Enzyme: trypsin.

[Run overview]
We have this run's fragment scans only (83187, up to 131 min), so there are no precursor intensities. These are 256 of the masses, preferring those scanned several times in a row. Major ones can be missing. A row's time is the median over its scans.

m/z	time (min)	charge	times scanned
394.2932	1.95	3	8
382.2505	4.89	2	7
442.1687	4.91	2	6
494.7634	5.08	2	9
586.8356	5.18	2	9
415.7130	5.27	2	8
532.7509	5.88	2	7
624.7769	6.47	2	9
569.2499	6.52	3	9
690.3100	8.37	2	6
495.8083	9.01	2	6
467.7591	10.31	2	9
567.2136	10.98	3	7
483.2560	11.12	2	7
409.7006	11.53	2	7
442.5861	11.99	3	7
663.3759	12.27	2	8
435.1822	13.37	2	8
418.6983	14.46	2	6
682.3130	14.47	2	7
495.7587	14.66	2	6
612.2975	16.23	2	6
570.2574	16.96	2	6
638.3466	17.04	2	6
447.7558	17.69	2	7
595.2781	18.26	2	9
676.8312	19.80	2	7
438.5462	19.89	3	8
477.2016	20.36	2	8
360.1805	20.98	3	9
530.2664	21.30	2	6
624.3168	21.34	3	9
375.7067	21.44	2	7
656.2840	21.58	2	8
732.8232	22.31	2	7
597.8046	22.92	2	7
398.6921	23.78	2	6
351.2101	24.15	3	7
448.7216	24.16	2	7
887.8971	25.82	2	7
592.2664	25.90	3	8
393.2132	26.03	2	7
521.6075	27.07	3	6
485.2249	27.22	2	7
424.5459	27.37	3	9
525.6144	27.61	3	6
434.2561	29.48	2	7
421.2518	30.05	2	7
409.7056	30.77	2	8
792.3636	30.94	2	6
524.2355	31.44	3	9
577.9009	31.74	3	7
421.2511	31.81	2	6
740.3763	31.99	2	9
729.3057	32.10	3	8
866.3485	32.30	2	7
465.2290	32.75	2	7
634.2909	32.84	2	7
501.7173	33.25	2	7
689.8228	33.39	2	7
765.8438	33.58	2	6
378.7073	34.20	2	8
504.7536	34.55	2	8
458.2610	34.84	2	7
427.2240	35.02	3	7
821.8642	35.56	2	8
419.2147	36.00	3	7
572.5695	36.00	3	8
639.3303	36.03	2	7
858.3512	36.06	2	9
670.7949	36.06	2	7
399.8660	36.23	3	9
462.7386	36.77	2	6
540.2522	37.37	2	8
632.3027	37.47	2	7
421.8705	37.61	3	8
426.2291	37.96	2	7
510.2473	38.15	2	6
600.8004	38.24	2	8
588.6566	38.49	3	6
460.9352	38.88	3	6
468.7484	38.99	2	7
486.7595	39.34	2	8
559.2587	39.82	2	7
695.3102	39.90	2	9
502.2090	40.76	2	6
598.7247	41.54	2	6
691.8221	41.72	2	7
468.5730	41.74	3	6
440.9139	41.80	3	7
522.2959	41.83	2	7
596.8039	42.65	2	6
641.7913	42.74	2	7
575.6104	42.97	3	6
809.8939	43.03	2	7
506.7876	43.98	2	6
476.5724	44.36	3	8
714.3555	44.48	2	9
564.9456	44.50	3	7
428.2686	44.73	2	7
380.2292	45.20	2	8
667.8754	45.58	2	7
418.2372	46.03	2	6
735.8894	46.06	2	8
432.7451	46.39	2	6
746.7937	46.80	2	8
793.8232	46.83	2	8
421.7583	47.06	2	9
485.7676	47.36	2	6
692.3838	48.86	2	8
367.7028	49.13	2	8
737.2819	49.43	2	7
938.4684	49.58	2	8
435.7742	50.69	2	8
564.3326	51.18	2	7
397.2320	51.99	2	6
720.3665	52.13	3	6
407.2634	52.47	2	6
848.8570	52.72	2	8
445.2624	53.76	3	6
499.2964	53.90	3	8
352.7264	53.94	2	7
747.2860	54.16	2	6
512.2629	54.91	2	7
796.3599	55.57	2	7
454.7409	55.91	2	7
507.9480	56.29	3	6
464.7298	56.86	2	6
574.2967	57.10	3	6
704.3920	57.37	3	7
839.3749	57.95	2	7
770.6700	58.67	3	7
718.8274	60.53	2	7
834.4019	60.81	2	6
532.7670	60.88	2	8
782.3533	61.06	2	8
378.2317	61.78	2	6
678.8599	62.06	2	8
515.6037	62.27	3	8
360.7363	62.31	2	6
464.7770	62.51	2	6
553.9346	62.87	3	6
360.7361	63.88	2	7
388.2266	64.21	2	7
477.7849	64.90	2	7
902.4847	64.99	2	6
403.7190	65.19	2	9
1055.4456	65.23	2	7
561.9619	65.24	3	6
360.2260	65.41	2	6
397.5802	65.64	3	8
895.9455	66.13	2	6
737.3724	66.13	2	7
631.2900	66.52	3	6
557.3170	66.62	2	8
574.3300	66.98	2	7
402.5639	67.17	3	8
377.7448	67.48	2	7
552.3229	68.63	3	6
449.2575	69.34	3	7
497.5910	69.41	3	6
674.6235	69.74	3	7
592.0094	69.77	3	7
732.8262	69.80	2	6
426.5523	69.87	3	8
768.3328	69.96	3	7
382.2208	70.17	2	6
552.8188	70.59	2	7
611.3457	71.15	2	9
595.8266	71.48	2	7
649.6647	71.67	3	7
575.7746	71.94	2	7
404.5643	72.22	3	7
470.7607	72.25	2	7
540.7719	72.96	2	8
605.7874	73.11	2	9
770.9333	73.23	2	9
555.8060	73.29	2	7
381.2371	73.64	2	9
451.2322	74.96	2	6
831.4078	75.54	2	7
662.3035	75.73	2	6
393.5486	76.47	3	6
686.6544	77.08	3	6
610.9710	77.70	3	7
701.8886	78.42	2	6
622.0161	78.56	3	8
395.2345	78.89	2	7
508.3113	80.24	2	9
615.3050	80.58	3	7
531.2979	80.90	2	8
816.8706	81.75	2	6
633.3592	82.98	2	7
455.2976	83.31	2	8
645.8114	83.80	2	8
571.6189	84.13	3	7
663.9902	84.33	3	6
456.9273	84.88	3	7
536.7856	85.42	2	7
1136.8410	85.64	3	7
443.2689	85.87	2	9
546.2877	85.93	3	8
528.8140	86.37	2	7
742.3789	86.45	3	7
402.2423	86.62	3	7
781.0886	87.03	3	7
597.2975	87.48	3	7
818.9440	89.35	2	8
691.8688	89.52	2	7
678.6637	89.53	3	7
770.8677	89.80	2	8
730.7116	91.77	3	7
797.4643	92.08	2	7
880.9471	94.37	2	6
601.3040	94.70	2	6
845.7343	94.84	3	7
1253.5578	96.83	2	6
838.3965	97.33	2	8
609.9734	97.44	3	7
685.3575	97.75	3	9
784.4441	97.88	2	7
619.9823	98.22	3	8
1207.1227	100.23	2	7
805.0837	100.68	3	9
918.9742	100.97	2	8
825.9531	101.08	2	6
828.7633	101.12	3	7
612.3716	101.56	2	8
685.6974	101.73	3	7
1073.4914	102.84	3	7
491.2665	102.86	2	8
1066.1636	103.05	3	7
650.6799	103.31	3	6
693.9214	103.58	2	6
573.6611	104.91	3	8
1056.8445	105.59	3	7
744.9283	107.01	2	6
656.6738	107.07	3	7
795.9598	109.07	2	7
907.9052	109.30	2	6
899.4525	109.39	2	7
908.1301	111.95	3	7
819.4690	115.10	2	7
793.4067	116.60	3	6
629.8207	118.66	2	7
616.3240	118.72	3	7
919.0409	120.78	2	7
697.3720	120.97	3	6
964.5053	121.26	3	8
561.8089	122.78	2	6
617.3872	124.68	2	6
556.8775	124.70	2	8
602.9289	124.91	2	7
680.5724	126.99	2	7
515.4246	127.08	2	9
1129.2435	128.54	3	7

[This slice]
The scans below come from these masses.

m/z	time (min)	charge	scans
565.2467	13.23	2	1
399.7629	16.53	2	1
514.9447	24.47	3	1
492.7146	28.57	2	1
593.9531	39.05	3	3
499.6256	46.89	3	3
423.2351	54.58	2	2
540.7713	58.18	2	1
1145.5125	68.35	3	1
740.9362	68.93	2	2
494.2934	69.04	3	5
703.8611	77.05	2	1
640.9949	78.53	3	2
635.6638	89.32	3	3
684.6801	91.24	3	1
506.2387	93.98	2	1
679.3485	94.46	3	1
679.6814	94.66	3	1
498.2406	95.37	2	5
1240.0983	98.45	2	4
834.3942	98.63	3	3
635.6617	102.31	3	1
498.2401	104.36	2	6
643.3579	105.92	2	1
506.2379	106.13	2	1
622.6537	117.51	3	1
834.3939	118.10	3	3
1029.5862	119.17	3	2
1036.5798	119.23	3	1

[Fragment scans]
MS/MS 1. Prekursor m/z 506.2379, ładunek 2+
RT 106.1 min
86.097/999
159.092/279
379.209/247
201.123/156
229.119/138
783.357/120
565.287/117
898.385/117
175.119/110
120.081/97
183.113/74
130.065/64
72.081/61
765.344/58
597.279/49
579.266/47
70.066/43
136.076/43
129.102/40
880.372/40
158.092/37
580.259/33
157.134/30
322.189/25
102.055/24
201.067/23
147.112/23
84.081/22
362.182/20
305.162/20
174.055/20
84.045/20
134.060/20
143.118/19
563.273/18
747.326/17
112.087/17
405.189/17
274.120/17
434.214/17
Explained peaks:
* 175.119 = y1 +R
* 322.189 = y2 +F
* 379.209 = y3 +G
* 597.279 = y4 +W[+31.9898]
* 783.357 = y5 +W
* 898.385 = y6 +D
* 229.119 = b2 +ID
* 158.092 = y1-NH3
* 305.162 = y2-NH3
* 362.182 = y3-NH3
* 579.266 = y4-H2O
* 880.372 = y6-H2O
* 201.123 = a2
* 86.097 = imm. L/I
* 112.087 = imm. R-NH3
* 120.081 = imm. F
* 159.092 = imm. W
Top hit: IDWW[+31.9898]GFR (confidence 80%); alternatively IDW[+31.9898]WGFR (confidence 10%)
The fragments leave the site open.

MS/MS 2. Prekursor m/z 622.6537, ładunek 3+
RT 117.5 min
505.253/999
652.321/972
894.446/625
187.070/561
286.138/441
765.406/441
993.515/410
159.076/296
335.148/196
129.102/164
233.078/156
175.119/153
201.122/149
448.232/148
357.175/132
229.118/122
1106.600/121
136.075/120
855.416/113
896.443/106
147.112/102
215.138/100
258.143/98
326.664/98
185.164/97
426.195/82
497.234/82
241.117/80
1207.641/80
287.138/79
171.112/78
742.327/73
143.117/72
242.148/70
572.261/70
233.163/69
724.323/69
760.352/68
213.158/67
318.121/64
Explained peaks:
* 175.119 = y1 +R
* 335.148 = y2 +C[+57.0215]
* 448.232 = y3 +L
* 505.253 = y4 +G
* 652.321 = y5 +F
* 326.664 = y5++
* 765.406 = y6 +L
* 894.446 = y7 +E
* 993.515 = y8 +V
* 1106.600 = y9 +L
* 1207.641 = y10 +T
* 187.070 = b2 +DA
* 286.138 = b3 +V
* 357.175 = b4 +A
* 572.261 = b7 +SAG
* 318.121 = y2-NH3
* 426.195 = b5-H2O
* 497.234 = b6-H2O
* 742.327 = b9-H2O
* 855.416 = b10-H2O
* 159.076 = a2
* 258.143 = a3
* 143.117 = int(AV-CO)
* 171.112 = int(AV)
* 185.164 = int(LV-CO)
* 201.122 = int(VE-CO)
* 213.158 = int(LV)
* 215.138 = int(TL)
* 229.118 = int(VE)
* 242.148 = int(AVA)
Top hit: DAVASAGSTLVELFGLC[+57.0215]R (confidence 99%)

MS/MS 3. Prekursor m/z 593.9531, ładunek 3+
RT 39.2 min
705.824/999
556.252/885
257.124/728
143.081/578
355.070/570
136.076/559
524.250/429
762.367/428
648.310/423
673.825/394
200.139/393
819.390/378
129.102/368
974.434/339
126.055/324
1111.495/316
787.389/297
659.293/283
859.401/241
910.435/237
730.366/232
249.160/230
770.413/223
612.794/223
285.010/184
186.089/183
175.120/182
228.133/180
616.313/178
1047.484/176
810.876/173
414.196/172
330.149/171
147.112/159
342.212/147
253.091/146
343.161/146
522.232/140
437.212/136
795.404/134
Explained peaks:
* 175.120 = y1 +R
* 522.232 = y4 +EM[+15.9949]A
* 659.293 = y5 +H
* 330.149 = y5++
* 859.401 = y7 +TV
* 974.434 = y8 +D
* 1111.495 = y9 +H
* 556.252 = y9++
* 612.794 = y10++ +I
* 648.310 = y11++ +A
* 705.824 = y12++ +D
* 762.367 = y13++ +L
* 819.390 = y14++ +N
* 143.081 = b2 +AA
* 257.124 = b3 +N
* 910.435 = y8-CH4SO
* 524.250 = y9-CH4SO++
* 616.313 = y11-CH4SO++
* 673.825 = y12-CH4SO++
* 730.366 = y13-CH4SO++
* 787.389 = y14-CH4SO++
* 810.876 = y14-NH3++
* 186.089 = int(AN)
* 200.139 = int(NL-CO)
* 228.133 = int(NL)
* 253.091 = int(HD)
* 343.161 = int(NLD)
* 414.196 = int(ANLD)
* 437.212 = int(DAIH)
Top hit: AANLDAIHDTVHEM[+15.9949]AR (confidence 99%)

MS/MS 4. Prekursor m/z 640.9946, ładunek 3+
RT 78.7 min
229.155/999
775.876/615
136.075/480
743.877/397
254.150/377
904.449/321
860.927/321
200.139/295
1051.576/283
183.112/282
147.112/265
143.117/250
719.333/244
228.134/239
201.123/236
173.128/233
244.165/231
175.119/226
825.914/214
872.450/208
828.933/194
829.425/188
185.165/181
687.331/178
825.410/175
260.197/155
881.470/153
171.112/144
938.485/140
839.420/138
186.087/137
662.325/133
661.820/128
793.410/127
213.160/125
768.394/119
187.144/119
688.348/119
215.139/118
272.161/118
Explained peaks:
* 175.119 = y1 +R
* 661.820 = y11++
* 719.333 = y12++ +D
* 775.876 = y13++ +I
* 825.410 = y14++ +V
* 860.927 = y15++ +A
* 904.449 = y16++ +S
* 201.123 = b2 +IS
* 272.161 = b3 +A
* 829.425 = b8
* 687.331 = y12-CH4SO++
* 743.877 = y13-CH4SO++
* 793.410 = y14-CH4SO++
* 828.933 = y15-CH4SO++
* 872.450 = y16-CH4SO++
* 183.112 = b2-H2O
* 254.150 = b3-H2O
* 173.128 = a2
* 244.165 = a3
* 662.325 = y11++ isotope
* 825.914 = y14++ isotope
Top hit: ISAVIDETM[+15.9949]TVEGDLRR (confidence 50%); alternatively LSAVIDETM[+15.9949]TVEGDLRR (confidence 50%)
The I/L forms fit the peaks equally well.

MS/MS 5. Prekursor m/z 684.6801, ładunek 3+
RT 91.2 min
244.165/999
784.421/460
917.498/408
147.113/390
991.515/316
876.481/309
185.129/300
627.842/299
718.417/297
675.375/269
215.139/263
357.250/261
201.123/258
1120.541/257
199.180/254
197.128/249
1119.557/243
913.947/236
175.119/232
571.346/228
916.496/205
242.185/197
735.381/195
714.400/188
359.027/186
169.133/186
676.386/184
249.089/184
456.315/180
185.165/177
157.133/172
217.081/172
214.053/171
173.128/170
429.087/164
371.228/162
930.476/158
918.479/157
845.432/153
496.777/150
Explained peaks:
* 147.113 = y1 +K
* 244.165 = y2 +P
* 357.250 = y3 +L
* 456.315 = y4 +V
* 571.346 = y5 +D
* 718.417 = y6 +F
* 876.481 = y8 +GT
* 991.515 = y9 +D
* 242.185 = b2 +LK
* 371.228 = b3 +E
* 714.400 = b6 +IET
Top hit: LKEIETM[+15.9949]EADGTFDVLPK (confidence 99%)

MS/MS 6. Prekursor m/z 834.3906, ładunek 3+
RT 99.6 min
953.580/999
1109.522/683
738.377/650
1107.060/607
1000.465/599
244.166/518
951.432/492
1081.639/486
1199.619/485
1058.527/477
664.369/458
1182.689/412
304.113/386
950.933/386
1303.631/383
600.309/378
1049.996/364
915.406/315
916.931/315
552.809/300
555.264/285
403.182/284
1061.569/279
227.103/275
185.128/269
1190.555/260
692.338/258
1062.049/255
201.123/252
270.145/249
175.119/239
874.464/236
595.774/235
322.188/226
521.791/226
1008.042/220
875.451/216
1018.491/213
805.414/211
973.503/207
Explained peaks:
* 244.166 = y4++
* 915.406 = y16++
* 950.933 = y17++ +A
* 1000.465 = y18++ +V
* 1049.996 = y19++ +V
* 304.113 = b3 +TSD
* 403.182 = b4 +V
* 951.432 = y17++ isotope
Top hit: TSDVVVAGEFDQGSDEENIQVLK with a sodium ion in place of a proton (+21.982 Da); the site is not settled (confidence 40%)

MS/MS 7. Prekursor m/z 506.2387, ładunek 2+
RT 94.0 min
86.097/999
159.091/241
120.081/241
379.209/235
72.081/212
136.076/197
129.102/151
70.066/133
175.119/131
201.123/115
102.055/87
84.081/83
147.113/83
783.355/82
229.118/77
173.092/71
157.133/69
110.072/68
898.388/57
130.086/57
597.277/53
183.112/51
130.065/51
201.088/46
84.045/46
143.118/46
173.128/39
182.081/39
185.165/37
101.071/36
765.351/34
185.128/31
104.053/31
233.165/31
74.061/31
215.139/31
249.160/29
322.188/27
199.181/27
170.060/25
Explained peaks:
* 175.119 = y1 +R
* 322.188 = y2 +F
* 379.209 = y3 +G
* 597.277 = y4 +W[+31.9898]
* 783.355 = y5 +W
* 898.388 = y6 +D
* 229.118 = b2 +ID
* 201.123 = a2
* 86.097 = imm. L/I
* 120.081 = imm. F
* 159.091 = imm. W
Top hit: IDWW[+31.9898]GFR (confidence 90%)

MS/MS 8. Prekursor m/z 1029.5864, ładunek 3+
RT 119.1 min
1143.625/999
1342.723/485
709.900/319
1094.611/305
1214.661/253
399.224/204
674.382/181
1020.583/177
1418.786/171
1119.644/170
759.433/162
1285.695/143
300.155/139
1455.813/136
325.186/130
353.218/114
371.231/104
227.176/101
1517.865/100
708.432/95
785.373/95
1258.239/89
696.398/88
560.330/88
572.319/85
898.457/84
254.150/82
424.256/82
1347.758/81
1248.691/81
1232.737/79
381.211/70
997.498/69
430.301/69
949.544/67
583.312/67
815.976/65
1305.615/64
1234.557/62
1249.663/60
Explained peaks:
* 430.301 = y4
* 1143.625 = y11
* 572.319 = y11++
* 1214.661 = y12 +A
* 1285.695 = y13 +A
* 1342.723 = y14 +G
* 1455.813 = y15 +L
* 300.155 = b3 +ELG
* 399.224 = b4 +V
* 708.432 = b7 +PLV
* 1094.611 = b11
* 1248.691 = b13 +PG
* 1347.758 = b14 +V
* 1418.786 = b15 +A
* 1517.865 = b16 +V
* 381.211 = b4-H2O
* 371.231 = a4
* 227.176 = int(IL)
* 254.150 = int(GVP)
* 325.186 = int(PGVA)
* 424.256 = int(PGVAV)
* 583.312 = int(PLVTGD)
Top hit: ELGVPLVTGDIPGVAVILGAAPTTEEGVALVK picked at isotope +1 (confidence 90%)

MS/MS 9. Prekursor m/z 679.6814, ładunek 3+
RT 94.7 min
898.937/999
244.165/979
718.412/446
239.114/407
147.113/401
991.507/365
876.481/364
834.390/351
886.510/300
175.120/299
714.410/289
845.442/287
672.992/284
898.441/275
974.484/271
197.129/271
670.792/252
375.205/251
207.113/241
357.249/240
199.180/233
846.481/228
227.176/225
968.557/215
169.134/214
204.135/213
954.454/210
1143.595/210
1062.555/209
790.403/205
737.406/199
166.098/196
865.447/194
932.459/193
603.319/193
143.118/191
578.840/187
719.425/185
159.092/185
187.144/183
Explained peaks:
* 147.113 = y1 +K
* 244.165 = y2 +P
* 357.249 = y3 +L
* 718.412 = y6 +FDV
* 876.481 = y8 +GT
* 991.507 = y9 +D
* 1062.555 = y10 +A
* 845.442 = b7
* 974.484 = b8 +E
Top hit: LKEIETMEADGTFDVLPK picked at isotope +1 (confidence 99%)

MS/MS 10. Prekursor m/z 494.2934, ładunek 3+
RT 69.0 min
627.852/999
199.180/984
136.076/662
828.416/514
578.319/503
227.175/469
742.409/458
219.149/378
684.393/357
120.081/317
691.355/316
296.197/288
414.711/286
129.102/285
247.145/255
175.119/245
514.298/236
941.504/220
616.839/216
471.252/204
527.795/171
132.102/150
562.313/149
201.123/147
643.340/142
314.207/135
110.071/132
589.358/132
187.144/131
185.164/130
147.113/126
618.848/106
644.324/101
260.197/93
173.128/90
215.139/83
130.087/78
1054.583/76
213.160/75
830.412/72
Explained peaks:
* 175.119 = y1 +R
* 562.313 = y4 +MQK
* 691.355 = y5 +E
* 828.416 = y6 +H
* 414.711 = y6++
* 941.504 = y7 +L
* 471.252 = y7++
* 1054.583 = y8 +L
* 527.795 = y8++
* 578.319 = y9++ +T
* 627.852 = y10++ +V
* 684.393 = y11++ +L
* 227.175 = b2 +IL
* 618.848 = y10-H2O++
* 199.180 = a2
* 173.128 = int(VT-CO)
* 185.164 = int(LV-CO)
* 187.144 = int(TL-CO)
* 201.123 = int(VT)
* 213.160 = int(LV)
* 215.139 = int(TL)
* 296.197 = int(LVT-H2O)
* 314.207 = int(LVT)
* 110.071 = imm. H
Top hit: ILVTLLHEMQKR (confidence 99%)

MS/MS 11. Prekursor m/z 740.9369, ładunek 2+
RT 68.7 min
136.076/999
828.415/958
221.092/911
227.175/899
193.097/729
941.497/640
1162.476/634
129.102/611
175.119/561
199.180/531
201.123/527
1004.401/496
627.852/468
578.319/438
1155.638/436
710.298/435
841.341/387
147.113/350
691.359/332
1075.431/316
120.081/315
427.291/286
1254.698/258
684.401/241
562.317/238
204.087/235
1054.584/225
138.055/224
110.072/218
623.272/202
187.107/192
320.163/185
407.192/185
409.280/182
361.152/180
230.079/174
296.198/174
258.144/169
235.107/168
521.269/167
The same neutral mass as scan 10, at another charge and at about the same time. The peaks in common include scan 10's y4, y5, y6, y7, y8, y9++, y10++ and y11++.
Explained peaks:
* 175.119 = y1 +R
* 562.317 = y4 +MQK
* 691.359 = y5 +E
* 828.415 = y6 +H
* 941.497 = y7 +L
* 1054.584 = y8 +L
* 1155.638 = y9 +T
* 578.319 = y9++
* 1254.698 = y10 +V
* 627.852 = y10++
* 684.401 = y11++ +L
* 227.175 = b2 +IL
* 427.291 = b4 +VT
* 409.280 = b4-H2O
* 199.180 = a2
* 201.123 = int(VT)
* 110.072 = imm. H
Top hit: ILVTLLHEMQKR (confidence 99%)
Likely also present: GYVSAYMSTDMEK (2+), giving y1 147.113, b2 221.092, b3 320.163, b4 407.192, y5 623.272, y6 710.298, y7 841.341, y8 1004.401, y10 1162.476

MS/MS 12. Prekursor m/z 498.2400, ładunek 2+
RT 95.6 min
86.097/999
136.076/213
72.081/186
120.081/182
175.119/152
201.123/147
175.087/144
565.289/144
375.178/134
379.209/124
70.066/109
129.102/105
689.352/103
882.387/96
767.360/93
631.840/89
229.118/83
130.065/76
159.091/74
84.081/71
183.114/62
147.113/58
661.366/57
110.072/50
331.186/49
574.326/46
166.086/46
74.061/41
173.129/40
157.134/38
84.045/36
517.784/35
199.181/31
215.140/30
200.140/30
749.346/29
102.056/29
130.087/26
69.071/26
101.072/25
Relative to scan 7, the neutral mass is about 16.00 Da lighter. The peaks in common include that scan's b2, y1 and y3. Shifted by that mass: that scan's y5 to 767.360, y6 to 882.387.
Explained peaks:
* 175.119 = y1 +R
* 379.209 = y3 +GF
* 565.289 = y4 +W
* 767.360 = y5 +W[+15.9949]
* 882.387 = y6 +D
* 229.118 = b2 +ID
* 201.123 = a2
* 86.097 = imm. L/I
* 120.081 = imm. F
* 159.091 = imm. W
Top hit: IDW[+15.9949]WGFR (confidence 90%)

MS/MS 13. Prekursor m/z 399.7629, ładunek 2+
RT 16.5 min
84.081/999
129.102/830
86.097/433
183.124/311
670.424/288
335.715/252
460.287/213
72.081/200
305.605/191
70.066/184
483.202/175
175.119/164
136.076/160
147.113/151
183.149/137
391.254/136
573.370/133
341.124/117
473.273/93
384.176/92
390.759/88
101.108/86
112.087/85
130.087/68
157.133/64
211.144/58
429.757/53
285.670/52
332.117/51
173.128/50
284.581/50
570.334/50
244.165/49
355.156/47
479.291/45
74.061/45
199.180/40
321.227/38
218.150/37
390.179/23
Explained peaks:
* 175.119 = y1 +R
* 460.287 = y4 +TIA
* 573.370 = y5 +I
* 670.424 = y6 +P
* 335.715 = y6++
* 321.227 = b3-H2O
* 101.108 = a1
* 390.759 = precursor-H2O++
* 391.254 = precursor-NH3++
* 70.066 = imm. P
* 74.061 = imm. T
* 84.081 = imm. K-NH3
* 86.097 = imm. L/I
* 112.087 = imm. R-NH3
Top hit: KPITIAR (confidence 65%); alternatively KPITLAR (confidence 15%)
The I/L forms fit the peaks equally well.

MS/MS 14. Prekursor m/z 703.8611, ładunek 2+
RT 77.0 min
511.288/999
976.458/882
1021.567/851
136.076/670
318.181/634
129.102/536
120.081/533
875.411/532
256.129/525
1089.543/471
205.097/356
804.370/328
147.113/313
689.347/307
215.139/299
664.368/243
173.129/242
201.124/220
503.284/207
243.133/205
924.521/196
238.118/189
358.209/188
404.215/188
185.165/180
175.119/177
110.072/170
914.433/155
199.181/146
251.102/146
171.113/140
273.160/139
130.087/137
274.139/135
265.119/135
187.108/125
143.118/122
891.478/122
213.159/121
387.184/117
Explained peaks:
* 147.113 = y1 +K
* 404.215 = y3 +QE
* 503.284 = y4 +V
* 689.347 = y6 +GE
* 804.370 = y7 +D
* 875.411 = y8 +A
* 976.458 = y9 +T
* 1089.543 = y10 +L
* 205.097 = b2 +FG
* 318.181 = b3 +I
* 129.102 = y1-H2O
* 130.087 = y1-NH3
* 387.184 = y3-NH3
* 143.118 = int(GI-CO)
* 171.113 = int(GI)
* 215.139 = int(LT)
* 120.081 = imm. F
Top hit: FGILTADGEVQEK (confidence 99%)

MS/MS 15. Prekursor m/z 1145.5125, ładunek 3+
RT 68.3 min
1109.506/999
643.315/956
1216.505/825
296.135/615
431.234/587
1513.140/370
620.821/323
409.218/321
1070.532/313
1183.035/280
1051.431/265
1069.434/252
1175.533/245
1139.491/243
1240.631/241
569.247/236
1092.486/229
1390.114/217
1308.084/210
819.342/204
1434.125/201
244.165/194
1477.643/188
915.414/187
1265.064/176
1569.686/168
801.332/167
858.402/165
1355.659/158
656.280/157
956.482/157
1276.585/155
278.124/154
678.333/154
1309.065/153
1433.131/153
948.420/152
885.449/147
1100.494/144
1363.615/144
Explained peaks:
* 431.234 = y4
* 643.315 = y6 +PD
* 885.449 = y8 +NK
* 956.482 = y9 +A
* 1070.532 = y10 +N
* 1240.631 = y12 +GI
* 620.821 = y12++
* 1355.659 = y13 +D
* 678.333 = y13++
* 858.402 = y17++
* 915.414 = y18++ +N
* 1109.506 = y21++ +PQY
* 1183.035 = y22++ +F
* 1308.084 = y24++ +SY
* 1433.131 = y26++ +SY
* 1513.140 = y27++ +C[+57.0215]
* 1569.686 = y28++ +L
* 1092.486 = y29+++ +H
* 296.135 = b3 +ASH
* 409.218 = b4 +L
* 569.247 = b5 +C[+57.0215]
* 656.280 = b6 +S
* 819.342 = b7 +Y
* 1069.434 = b9 +SY
* 1216.505 = b10 +F
* 1100.494 = y21-H2O++
* 278.124 = b3-H2O
* 801.332 = b7-H2O
* 1051.431 = b9-H2O
* 1139.491 = precursor-NH3+++
Top hit: ASHLC[+57.0215]SYSYFPQYNGTSDDGINANKPDGQAR picked at isotope +1 (confidence 99%)

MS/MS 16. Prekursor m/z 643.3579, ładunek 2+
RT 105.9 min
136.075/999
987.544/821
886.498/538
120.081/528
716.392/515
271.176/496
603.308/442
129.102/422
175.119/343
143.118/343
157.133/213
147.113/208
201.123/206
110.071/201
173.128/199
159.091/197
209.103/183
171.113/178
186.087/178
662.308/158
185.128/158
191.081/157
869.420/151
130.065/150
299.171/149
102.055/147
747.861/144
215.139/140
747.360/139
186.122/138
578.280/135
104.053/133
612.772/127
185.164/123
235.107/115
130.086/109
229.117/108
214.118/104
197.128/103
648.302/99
Explained peaks: no ion series assigned
Top hit: not identified

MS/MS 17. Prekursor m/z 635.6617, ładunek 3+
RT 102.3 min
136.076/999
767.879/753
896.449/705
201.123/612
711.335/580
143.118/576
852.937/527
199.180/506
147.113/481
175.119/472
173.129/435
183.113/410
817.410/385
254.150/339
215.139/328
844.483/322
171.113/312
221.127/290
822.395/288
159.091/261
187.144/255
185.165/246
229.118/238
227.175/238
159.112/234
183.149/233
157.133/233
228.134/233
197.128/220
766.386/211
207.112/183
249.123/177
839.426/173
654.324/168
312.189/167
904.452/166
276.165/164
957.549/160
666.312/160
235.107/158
Explained peaks:
* 175.119 = y1 +R
* 711.335 = y12++
* 767.879 = y13++ +I
* 817.410 = y14++ +V
* 852.937 = y15++ +A
* 896.449 = y16++ +S
* 201.123 = b2 +IS
* 183.113 = b2-H2O
* 254.150 = b3-H2O
* 173.129 = a2
Top hit: ISAVIDETMTVEGDLRR (confidence 45%); alternatively LSAVIDETMTVEGDLRR (confidence 45%)
The I/L forms fit the peaks equally well.

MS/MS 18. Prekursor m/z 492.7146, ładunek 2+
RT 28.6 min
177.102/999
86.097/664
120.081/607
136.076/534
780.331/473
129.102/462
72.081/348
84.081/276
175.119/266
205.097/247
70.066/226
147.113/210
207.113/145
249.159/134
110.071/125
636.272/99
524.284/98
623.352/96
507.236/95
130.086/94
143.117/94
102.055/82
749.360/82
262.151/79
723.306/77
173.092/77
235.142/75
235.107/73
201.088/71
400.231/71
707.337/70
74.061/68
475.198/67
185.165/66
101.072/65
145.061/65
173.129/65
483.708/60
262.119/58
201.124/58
Explained peaks:
* 175.119 = y1 +R
* 262.151 = y2 +S
* 507.236 = y4 +NM
* 636.272 = y5 +E
* 723.306 = y6 +S
* 780.331 = y7 +G
* 205.097 = b2 +GF
* 262.119 = b3 +G
* 177.102 = a2
* 483.708 = precursor-H2O++
* 145.061 = int(GS)
* 102.055 = imm. E
* 120.081 = imm. F
Top hit: GFGSENMSR (confidence 99%)

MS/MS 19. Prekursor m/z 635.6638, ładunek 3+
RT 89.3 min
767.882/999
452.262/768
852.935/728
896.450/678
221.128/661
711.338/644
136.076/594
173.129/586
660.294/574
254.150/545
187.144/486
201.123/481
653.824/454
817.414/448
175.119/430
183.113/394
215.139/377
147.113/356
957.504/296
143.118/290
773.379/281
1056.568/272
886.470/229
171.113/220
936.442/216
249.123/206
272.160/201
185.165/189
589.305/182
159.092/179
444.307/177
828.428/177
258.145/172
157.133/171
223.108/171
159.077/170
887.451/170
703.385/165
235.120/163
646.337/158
Explained peaks:
* 175.119 = y1 +R
* 444.307 = y3 +LR
* 589.305 = y10++
* 653.824 = y11++ +E
* 711.338 = y12++ +D
* 767.882 = y13++ +I
* 817.414 = y14++ +V
* 852.935 = y15++ +A
* 896.450 = y16++ +S
* 201.123 = b2 +IS
* 272.160 = b3 +A
* 887.451 = y16-H2O++
* 183.113 = b2-H2O
* 254.150 = b3-H2O
* 173.129 = a2
* 143.118 = int(AV-CO)
* 159.077 = int(SA)
* 171.113 = int(AV)
* 258.145 = int(SAV)
Top hit: ISAVIDETMTVEGDLRR (confidence 50%); alternatively LSAVIDETMTVEGDLRR (confidence 50%)
The I/L forms fit the peaks equally well.

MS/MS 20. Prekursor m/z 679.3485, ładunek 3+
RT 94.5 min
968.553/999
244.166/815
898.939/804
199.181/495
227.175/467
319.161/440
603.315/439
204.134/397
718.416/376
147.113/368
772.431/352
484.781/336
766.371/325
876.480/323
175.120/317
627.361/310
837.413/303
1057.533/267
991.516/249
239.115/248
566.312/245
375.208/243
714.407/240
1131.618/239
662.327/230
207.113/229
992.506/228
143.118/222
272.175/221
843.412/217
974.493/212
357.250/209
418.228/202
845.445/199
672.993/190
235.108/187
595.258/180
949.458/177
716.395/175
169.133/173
Compared with scan 5, this peptide measures about 15.99 Da lighter. Shared peaks include scan 5's b6, y1, y2, y3, y6, y8 and y9.
Explained peaks:
* 147.113 = y1 +K
* 244.166 = y2 +P
* 357.250 = y3 +L
* 718.416 = y6 +FDV
* 876.480 = y8 +GT
* 991.516 = y9 +D
* 714.407 = b6
* 845.445 = b7 +M
* 974.493 = b8 +E
Top hit: LKEIETMEADGTFDVLPK (confidence 99%)

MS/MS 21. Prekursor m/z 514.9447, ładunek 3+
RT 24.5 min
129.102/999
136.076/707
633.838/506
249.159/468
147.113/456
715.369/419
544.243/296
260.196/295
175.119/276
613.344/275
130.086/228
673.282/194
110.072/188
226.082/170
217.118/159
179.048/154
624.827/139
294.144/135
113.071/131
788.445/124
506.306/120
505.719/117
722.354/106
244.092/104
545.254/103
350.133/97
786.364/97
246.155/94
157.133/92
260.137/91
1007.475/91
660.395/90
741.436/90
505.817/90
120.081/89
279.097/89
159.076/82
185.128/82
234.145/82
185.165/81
Explained peaks:
* 147.113 = y1 +K
* 260.196 = y2 +L
* 633.838 = y11++
* 715.369 = y12++ +Y
* 129.102 = y1-H2O
* 130.086 = y1-NH3
* 624.827 = y11-H2O++
* 249.159 = a2
* 136.076 = imm. Y
Top hit: IYGTAYNKKEDLK (confidence 90%)

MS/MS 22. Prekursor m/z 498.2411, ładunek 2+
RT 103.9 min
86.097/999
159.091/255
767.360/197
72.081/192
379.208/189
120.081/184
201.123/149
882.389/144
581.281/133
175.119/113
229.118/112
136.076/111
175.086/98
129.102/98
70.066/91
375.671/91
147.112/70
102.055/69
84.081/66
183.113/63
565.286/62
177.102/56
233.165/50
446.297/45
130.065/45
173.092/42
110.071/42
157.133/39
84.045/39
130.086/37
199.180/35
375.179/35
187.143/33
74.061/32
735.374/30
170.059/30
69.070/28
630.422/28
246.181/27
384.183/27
The same precursor as scan 12, but 8 min later. A modification may sit on another residue here, which would move the fragments between the two sites. The peaks in common include scan 12's b2, y1, y3, y5 and y6.
Explained peaks:
* 175.119 = y1 +R
* 379.208 = y3 +GF
* 581.281 = y4 +W[+15.9949]
* 767.360 = y5 +W
* 384.183 = y5++
* 882.389 = y6 +D
* 229.118 = b2 +ID
* 375.671 = y5-NH3++
* 201.123 = a2
* 86.097 = imm. L/I
* 120.081 = imm. F
* 159.091 = imm. W
Top hit: IDWW[+15.9949]GFR (confidence 55%); alternatively IDW[+15.9949]WGFR (confidence 20%)
The fragments leave the site open.

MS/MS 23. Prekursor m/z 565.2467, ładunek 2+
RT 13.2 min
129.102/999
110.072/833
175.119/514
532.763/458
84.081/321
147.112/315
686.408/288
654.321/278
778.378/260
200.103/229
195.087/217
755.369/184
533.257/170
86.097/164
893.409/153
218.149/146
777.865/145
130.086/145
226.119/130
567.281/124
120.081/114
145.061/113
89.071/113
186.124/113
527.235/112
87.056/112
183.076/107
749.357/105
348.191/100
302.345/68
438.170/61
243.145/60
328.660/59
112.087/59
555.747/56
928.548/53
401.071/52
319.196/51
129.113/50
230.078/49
Explained peaks:
* 175.119 = y1 +R
* 567.281 = y5
* 654.321 = y6 +S
* 755.369 = y7 +T
* 145.061 = b2 +GS
* 527.235 = y10-H2O++
* 555.747 = precursor-H2O++
* 87.056 = imm. N
* 112.087 = imm. R-NH3
* 129.113 = imm. R
Top hit: GSNDTSSAAYR picked at isotope +1 (confidence 55%); alternatively GSN[+0.9840]DTSSAAYR (confidence 35%)
A deamidated peptide is hard to tell from a heavier isotope of the unmodified one.

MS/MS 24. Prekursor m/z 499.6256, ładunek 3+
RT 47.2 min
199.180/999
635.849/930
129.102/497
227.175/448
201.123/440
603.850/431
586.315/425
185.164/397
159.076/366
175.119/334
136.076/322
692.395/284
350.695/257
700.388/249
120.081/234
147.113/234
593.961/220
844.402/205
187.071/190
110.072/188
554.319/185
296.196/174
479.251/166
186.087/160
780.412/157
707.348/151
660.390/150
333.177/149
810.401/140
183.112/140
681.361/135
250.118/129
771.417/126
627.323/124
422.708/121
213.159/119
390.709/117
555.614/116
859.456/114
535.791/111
Compared with scan 11, this peptide measures about 16.00 Da heavier. The peaks in common include that scan's b2 and y1. Shifted by that mass, divided by the ion's charge: that scan's y5 to 707.348, y6 to 844.402, y9++ to 586.315, y10++ to 635.849, y11++ to 692.395.
Explained peaks:
* 175.119 = y1 +R
* 707.348 = y5
* 844.402 = y6 +H
* 422.708 = y6++
* 479.251 = y7++ +L
* 535.791 = y8++ +L
* 586.315 = y9++ +T
* 635.849 = y10++ +V
* 692.395 = y11++ +L
* 227.175 = b2 +IL
* 780.412 = y6-CH4SO
* 390.709 = y6-CH4SO++
* 554.319 = y9-CH4SO++
* 603.850 = y10-CH4SO++
* 660.390 = y11-CH4SO++
* 199.180 = a2
* 183.112 = int(VT-H2O)
* 185.164 = int(LV-CO)
* 201.123 = int(VT)
* 213.159 = int(LV)
* 110.072 = imm. H
Top hit: ILVTLLHEM[+15.9949]QKR (confidence 99%)

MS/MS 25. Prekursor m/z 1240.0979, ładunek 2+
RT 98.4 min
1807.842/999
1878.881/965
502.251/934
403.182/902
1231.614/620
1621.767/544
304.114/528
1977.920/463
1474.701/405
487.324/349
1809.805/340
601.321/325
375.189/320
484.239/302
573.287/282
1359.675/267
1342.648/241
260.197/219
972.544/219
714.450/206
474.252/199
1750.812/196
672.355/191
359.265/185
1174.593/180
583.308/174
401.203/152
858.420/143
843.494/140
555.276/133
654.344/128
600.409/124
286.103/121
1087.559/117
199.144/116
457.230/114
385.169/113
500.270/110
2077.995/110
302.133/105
Explained peaks:
* 260.197 = y2 +LK
* 359.265 = y3 +V
* 487.324 = y4 +Q
* 600.409 = y5 +I
* 714.450 = y6 +N
* 843.494 = y7 +E
* 972.544 = y8 +E
* 1087.559 = y9 +D
* 1174.593 = y10 +S
* 1231.614 = y11 +G
* 1359.675 = y12 +Q
* 1474.701 = y13 +D
* 1621.767 = y14 +F
* 1750.812 = y15 +E
* 1807.842 = y16 +G
* 1878.881 = y17 +A
* 304.114 = b3 +TSD
* 403.182 = b4 +V
* 502.251 = b5 +V
* 601.321 = b6 +V
* 672.355 = b7 +A
* 858.420 = b9 +GE
* 1342.648 = y12-NH3
* 286.103 = b3-H2O
* 385.169 = b4-H2O
* 484.239 = b5-H2O
* 583.308 = b6-H2O
* 654.344 = b7-H2O
* 375.189 = a4
* 474.252 = a5
* 199.144 = int(VV)
* 302.133 = int(SDV)
* 401.203 = int(SDVV)
Top hit: TSDVVVAGEFDQGSDEENIQVLK (confidence 99%)

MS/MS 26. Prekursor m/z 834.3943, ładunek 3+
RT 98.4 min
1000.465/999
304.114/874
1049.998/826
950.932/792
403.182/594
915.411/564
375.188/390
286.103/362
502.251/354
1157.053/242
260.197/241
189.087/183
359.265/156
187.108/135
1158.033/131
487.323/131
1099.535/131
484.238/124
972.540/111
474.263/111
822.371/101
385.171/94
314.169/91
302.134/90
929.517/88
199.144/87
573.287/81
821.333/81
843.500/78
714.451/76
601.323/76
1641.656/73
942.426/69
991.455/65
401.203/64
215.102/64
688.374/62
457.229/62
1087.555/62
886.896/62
Against scan 25, the neutral mass is about 21.98 Da heavier. Shared peaks include scan 25's b6, y2, y3, y4, y6, y7, y8 and y9.
Explained peaks:
* 260.197 = y2 +LK
* 359.265 = y3 +V
* 487.323 = y4 +Q
* 714.451 = y6 +NI
* 843.500 = y7 +E
* 972.540 = y8 +E
* 1087.555 = y9 +D
* 822.371 = y14++
* 886.896 = y15++ +E
* 915.411 = y16++ +G
* 950.932 = y17++ +A
* 1000.465 = y18++ +V
* 1049.998 = y19++ +V
* 1099.535 = y20++ +V
* 1157.053 = y21++ +D
* 189.087 = b2 +TS
* 304.114 = b3 +D
* 403.182 = b4 +V
* 502.251 = b5 +V
* 601.323 = b6 +V
* 942.426 = y17-NH3++
* 991.455 = y18-H2O++
* 286.103 = b3-H2O
* 385.171 = b4-H2O
* 484.238 = b5-H2O
* 1641.656 = b16-NH3
* 375.188 = a4
* 187.108 = int(DV-CO)
* 199.144 = int(VV)
* 215.102 = int(DV)
* 302.134 = int(SDV)
* 314.169 = int(DVV)
* 401.203 = int(SDVV)
Top hit: TSDVVVAGEFDQGSDEENIQVLK plus a sodium ion in place of a proton (+21.982 Da), site not determined (confidence 90%)

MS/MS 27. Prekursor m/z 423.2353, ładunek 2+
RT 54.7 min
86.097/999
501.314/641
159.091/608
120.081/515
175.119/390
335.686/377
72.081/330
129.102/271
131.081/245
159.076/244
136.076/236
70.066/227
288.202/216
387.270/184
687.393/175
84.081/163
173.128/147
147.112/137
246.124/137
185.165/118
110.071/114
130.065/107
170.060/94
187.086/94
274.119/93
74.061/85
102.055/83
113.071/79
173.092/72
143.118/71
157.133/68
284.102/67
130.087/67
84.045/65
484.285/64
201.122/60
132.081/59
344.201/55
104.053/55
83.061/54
Explained peaks:
* 175.119 = y1 +R
* 288.202 = y2 +I
* 387.270 = y3 +V
* 501.314 = y4 +N
* 687.393 = y5 +W
* 344.201 = y5++
* 159.076 = b2 +AS
* 484.285 = y4-NH3
* 335.686 = y5-NH3++
* 131.081 = a2
* 246.124 = int(SW-CO)
* 274.119 = int(SW)
* 72.081 = imm. V
* 86.097 = imm. L/I
* 159.091 = imm. W
Top hit: ASWNVIR (confidence 85%)

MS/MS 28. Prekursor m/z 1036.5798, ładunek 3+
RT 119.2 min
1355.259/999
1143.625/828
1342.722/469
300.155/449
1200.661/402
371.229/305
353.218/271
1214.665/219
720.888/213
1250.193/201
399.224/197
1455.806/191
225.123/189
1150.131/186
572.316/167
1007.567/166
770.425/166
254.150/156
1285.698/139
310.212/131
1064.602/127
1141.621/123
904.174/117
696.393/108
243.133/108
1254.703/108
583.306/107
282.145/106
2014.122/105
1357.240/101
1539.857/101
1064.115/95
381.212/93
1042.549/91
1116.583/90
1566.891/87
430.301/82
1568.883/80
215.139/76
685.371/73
Explained peaks: no ion series assigned
Top hit: no confident match

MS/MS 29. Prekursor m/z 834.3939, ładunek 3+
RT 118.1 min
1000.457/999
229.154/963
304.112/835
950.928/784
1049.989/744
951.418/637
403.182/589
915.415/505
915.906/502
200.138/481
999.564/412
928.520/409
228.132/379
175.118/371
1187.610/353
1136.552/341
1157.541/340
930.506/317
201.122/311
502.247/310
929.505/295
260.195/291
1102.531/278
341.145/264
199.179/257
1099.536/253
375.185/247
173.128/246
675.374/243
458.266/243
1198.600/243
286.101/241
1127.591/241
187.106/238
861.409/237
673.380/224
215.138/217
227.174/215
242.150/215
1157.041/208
Explained peaks:
* 260.195 = y2 +LK
* 915.415 = y16++
* 950.928 = y17++ +A
* 1000.457 = y18++ +V
* 1049.989 = y19++ +V
* 1099.536 = y20++ +V
* 1157.041 = y21++ +D
* 304.112 = b3 +TSD
* 403.182 = b4 +V
* 502.247 = b5 +V
* 286.101 = b3-H2O
* 375.185 = a4
* 228.132 = int(VAG)
* 1157.541 = y21++ isotope
Top hit: TSDVVVAGEFDQGSDEENIQVLK plus a sodium ion in place of a proton (+21.982 Da), site not determined (confidence 40%)

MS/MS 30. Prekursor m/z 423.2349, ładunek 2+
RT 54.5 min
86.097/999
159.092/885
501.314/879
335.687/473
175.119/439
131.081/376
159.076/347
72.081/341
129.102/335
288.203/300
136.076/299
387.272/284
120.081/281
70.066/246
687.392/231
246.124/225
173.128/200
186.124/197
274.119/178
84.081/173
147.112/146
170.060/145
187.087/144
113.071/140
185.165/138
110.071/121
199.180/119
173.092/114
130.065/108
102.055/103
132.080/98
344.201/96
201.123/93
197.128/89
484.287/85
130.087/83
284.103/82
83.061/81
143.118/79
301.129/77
The same precursor as scan 27 and at about the same time. The peaks in common include scan 27's b2, y1, y2, y3, y4, y5 and y5++.
Explained peaks:
* 175.119 = y1 +R
* 288.203 = y2 +I
* 387.272 = y3 +V
* 501.314 = y4 +N
* 687.392 = y5 +W
* 344.201 = y5++
* 159.076 = b2 +AS
* 484.287 = y4-NH3
* 335.687 = y5-NH3++
* 131.081 = a2
* 246.124 = int(SW-CO)
* 274.119 = int(SW)
* 301.129 = int(WN)
* 72.081 = imm. V
* 86.097 = imm. L/I
* 159.092 = imm. W
Top hit: ASWNVIR (confidence 85%)

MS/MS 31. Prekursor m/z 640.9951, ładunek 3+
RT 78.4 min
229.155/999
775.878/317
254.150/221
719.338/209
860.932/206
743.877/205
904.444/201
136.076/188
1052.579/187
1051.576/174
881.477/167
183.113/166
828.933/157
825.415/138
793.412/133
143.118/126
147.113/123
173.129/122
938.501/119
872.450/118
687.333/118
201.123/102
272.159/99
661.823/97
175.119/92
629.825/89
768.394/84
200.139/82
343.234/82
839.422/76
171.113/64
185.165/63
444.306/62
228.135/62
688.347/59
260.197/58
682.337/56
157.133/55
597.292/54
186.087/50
Explained peaks:
* 175.119 = y1 +R
* 444.306 = y3 +LR
* 661.823 = y11++
* 719.338 = y12++ +D
* 775.878 = y13++ +I
* 825.415 = y14++ +V
* 860.932 = y15++ +A
* 904.444 = y16++ +S
* 201.123 = b2 +IS
* 272.159 = b3 +A
* 629.825 = y11-CH4SO++
* 687.333 = y12-CH4SO++
* 743.877 = y13-CH4SO++
* 793.412 = y14-CH4SO++
* 828.933 = y15-CH4SO++
* 872.450 = y16-CH4SO++
* 183.113 = b2-H2O
* 254.150 = b3-H2O
* 173.129 = a2
Top hit: ISAVIDETM[+15.9949]TVEGDLRR (confidence 50%); alternatively LSAVIDETM[+15.9949]TVEGDLRR (confidence 50%)
The I/L forms fit the peaks equally well.

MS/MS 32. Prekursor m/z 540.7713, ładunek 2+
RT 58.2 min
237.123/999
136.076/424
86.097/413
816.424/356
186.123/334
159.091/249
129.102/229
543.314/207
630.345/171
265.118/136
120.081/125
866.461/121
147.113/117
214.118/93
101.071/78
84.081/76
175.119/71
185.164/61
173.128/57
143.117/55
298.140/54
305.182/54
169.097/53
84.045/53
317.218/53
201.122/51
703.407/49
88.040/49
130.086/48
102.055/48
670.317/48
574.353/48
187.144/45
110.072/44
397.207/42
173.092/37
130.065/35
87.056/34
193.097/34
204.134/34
Explained peaks:
* 147.113 = y1 +K
* 317.218 = y3 +AV
* 543.314 = y5 +PE
* 630.345 = y6 +S
* 816.424 = y7 +W
* 265.118 = b2 +TY
* 129.102 = y1-H2O
* 130.086 = y1-NH3
* 237.123 = a2
* 298.140 = int(PEA)
* 397.207 = int(PEAV)
* 84.045 = imm. E-H2O
* 84.081 = imm. K-NH3
* 102.055 = imm. E
* 136.076 = imm. Y
* 159.091 = imm. W
Top hit: TYWSPEAVK (confidence 99%)

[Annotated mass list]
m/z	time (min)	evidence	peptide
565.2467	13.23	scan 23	GSNDTSSAAYR picked at isotope +1 (uncertain)
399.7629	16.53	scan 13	KPITIAR (I or L uncertain)
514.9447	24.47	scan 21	IYGTAYNKKEDLK
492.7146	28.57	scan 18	GFGSENMSR
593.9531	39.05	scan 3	AANLDAIHDTVHEM[+15.9949]AR
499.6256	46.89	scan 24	ILVTLLHEM[+15.9949]QKR
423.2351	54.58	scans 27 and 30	ASWNVIR
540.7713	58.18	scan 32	TYWSPEAVK
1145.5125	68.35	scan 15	ASHLC[+57.0215]SYSYFPQYNGTSDDGINANKPDGQAR picked at isotope +1
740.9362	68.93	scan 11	ILVTLLHEMQKR
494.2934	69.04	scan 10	ILVTLLHEMQKR
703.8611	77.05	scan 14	FGILTADGEVQEK
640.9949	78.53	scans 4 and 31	ISAVIDETM[+15.9949]TVEGDLRR (I or L uncertain)
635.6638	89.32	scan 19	ISAVIDETMTVEGDLRR (I or L uncertain)
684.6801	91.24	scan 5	LKEIETM[+15.9949]EADGTFDVLPK
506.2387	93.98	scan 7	IDWW[+31.9898]GFR
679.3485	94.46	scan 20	LKEIETMEADGTFDVLPK
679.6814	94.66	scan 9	LKEIETMEADGTFDVLPK picked at isotope +1
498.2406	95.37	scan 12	IDW[+15.9949]WGFR
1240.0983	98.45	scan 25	TSDVVVAGEFDQGSDEENIQVLK
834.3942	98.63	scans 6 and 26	TSDVVVAGEFDQGSDEENIQVLK and a sodium ion in place of a proton (+21.982 Da), position not fixed by the fragments
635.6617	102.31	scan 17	ISAVIDETMTVEGDLRR (I or L uncertain)
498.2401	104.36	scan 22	IDWW[+15.9949]GFR (uncertain)
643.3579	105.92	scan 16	unknown
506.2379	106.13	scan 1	IDWW[+31.9898]GFR (site uncertain)
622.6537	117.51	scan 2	DAVASAGSTLVELFGLC[+57.0215]R
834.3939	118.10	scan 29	TSDVVVAGEFDQGSDEENIQVLK with a sodium ion in place of a proton (+21.982 Da); the site is not settled (only a guess)
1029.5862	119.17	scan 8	ELGVPLVTGDIPGVAVILGAAPTTEEGVALVK picked at isotope +1
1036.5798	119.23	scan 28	unknown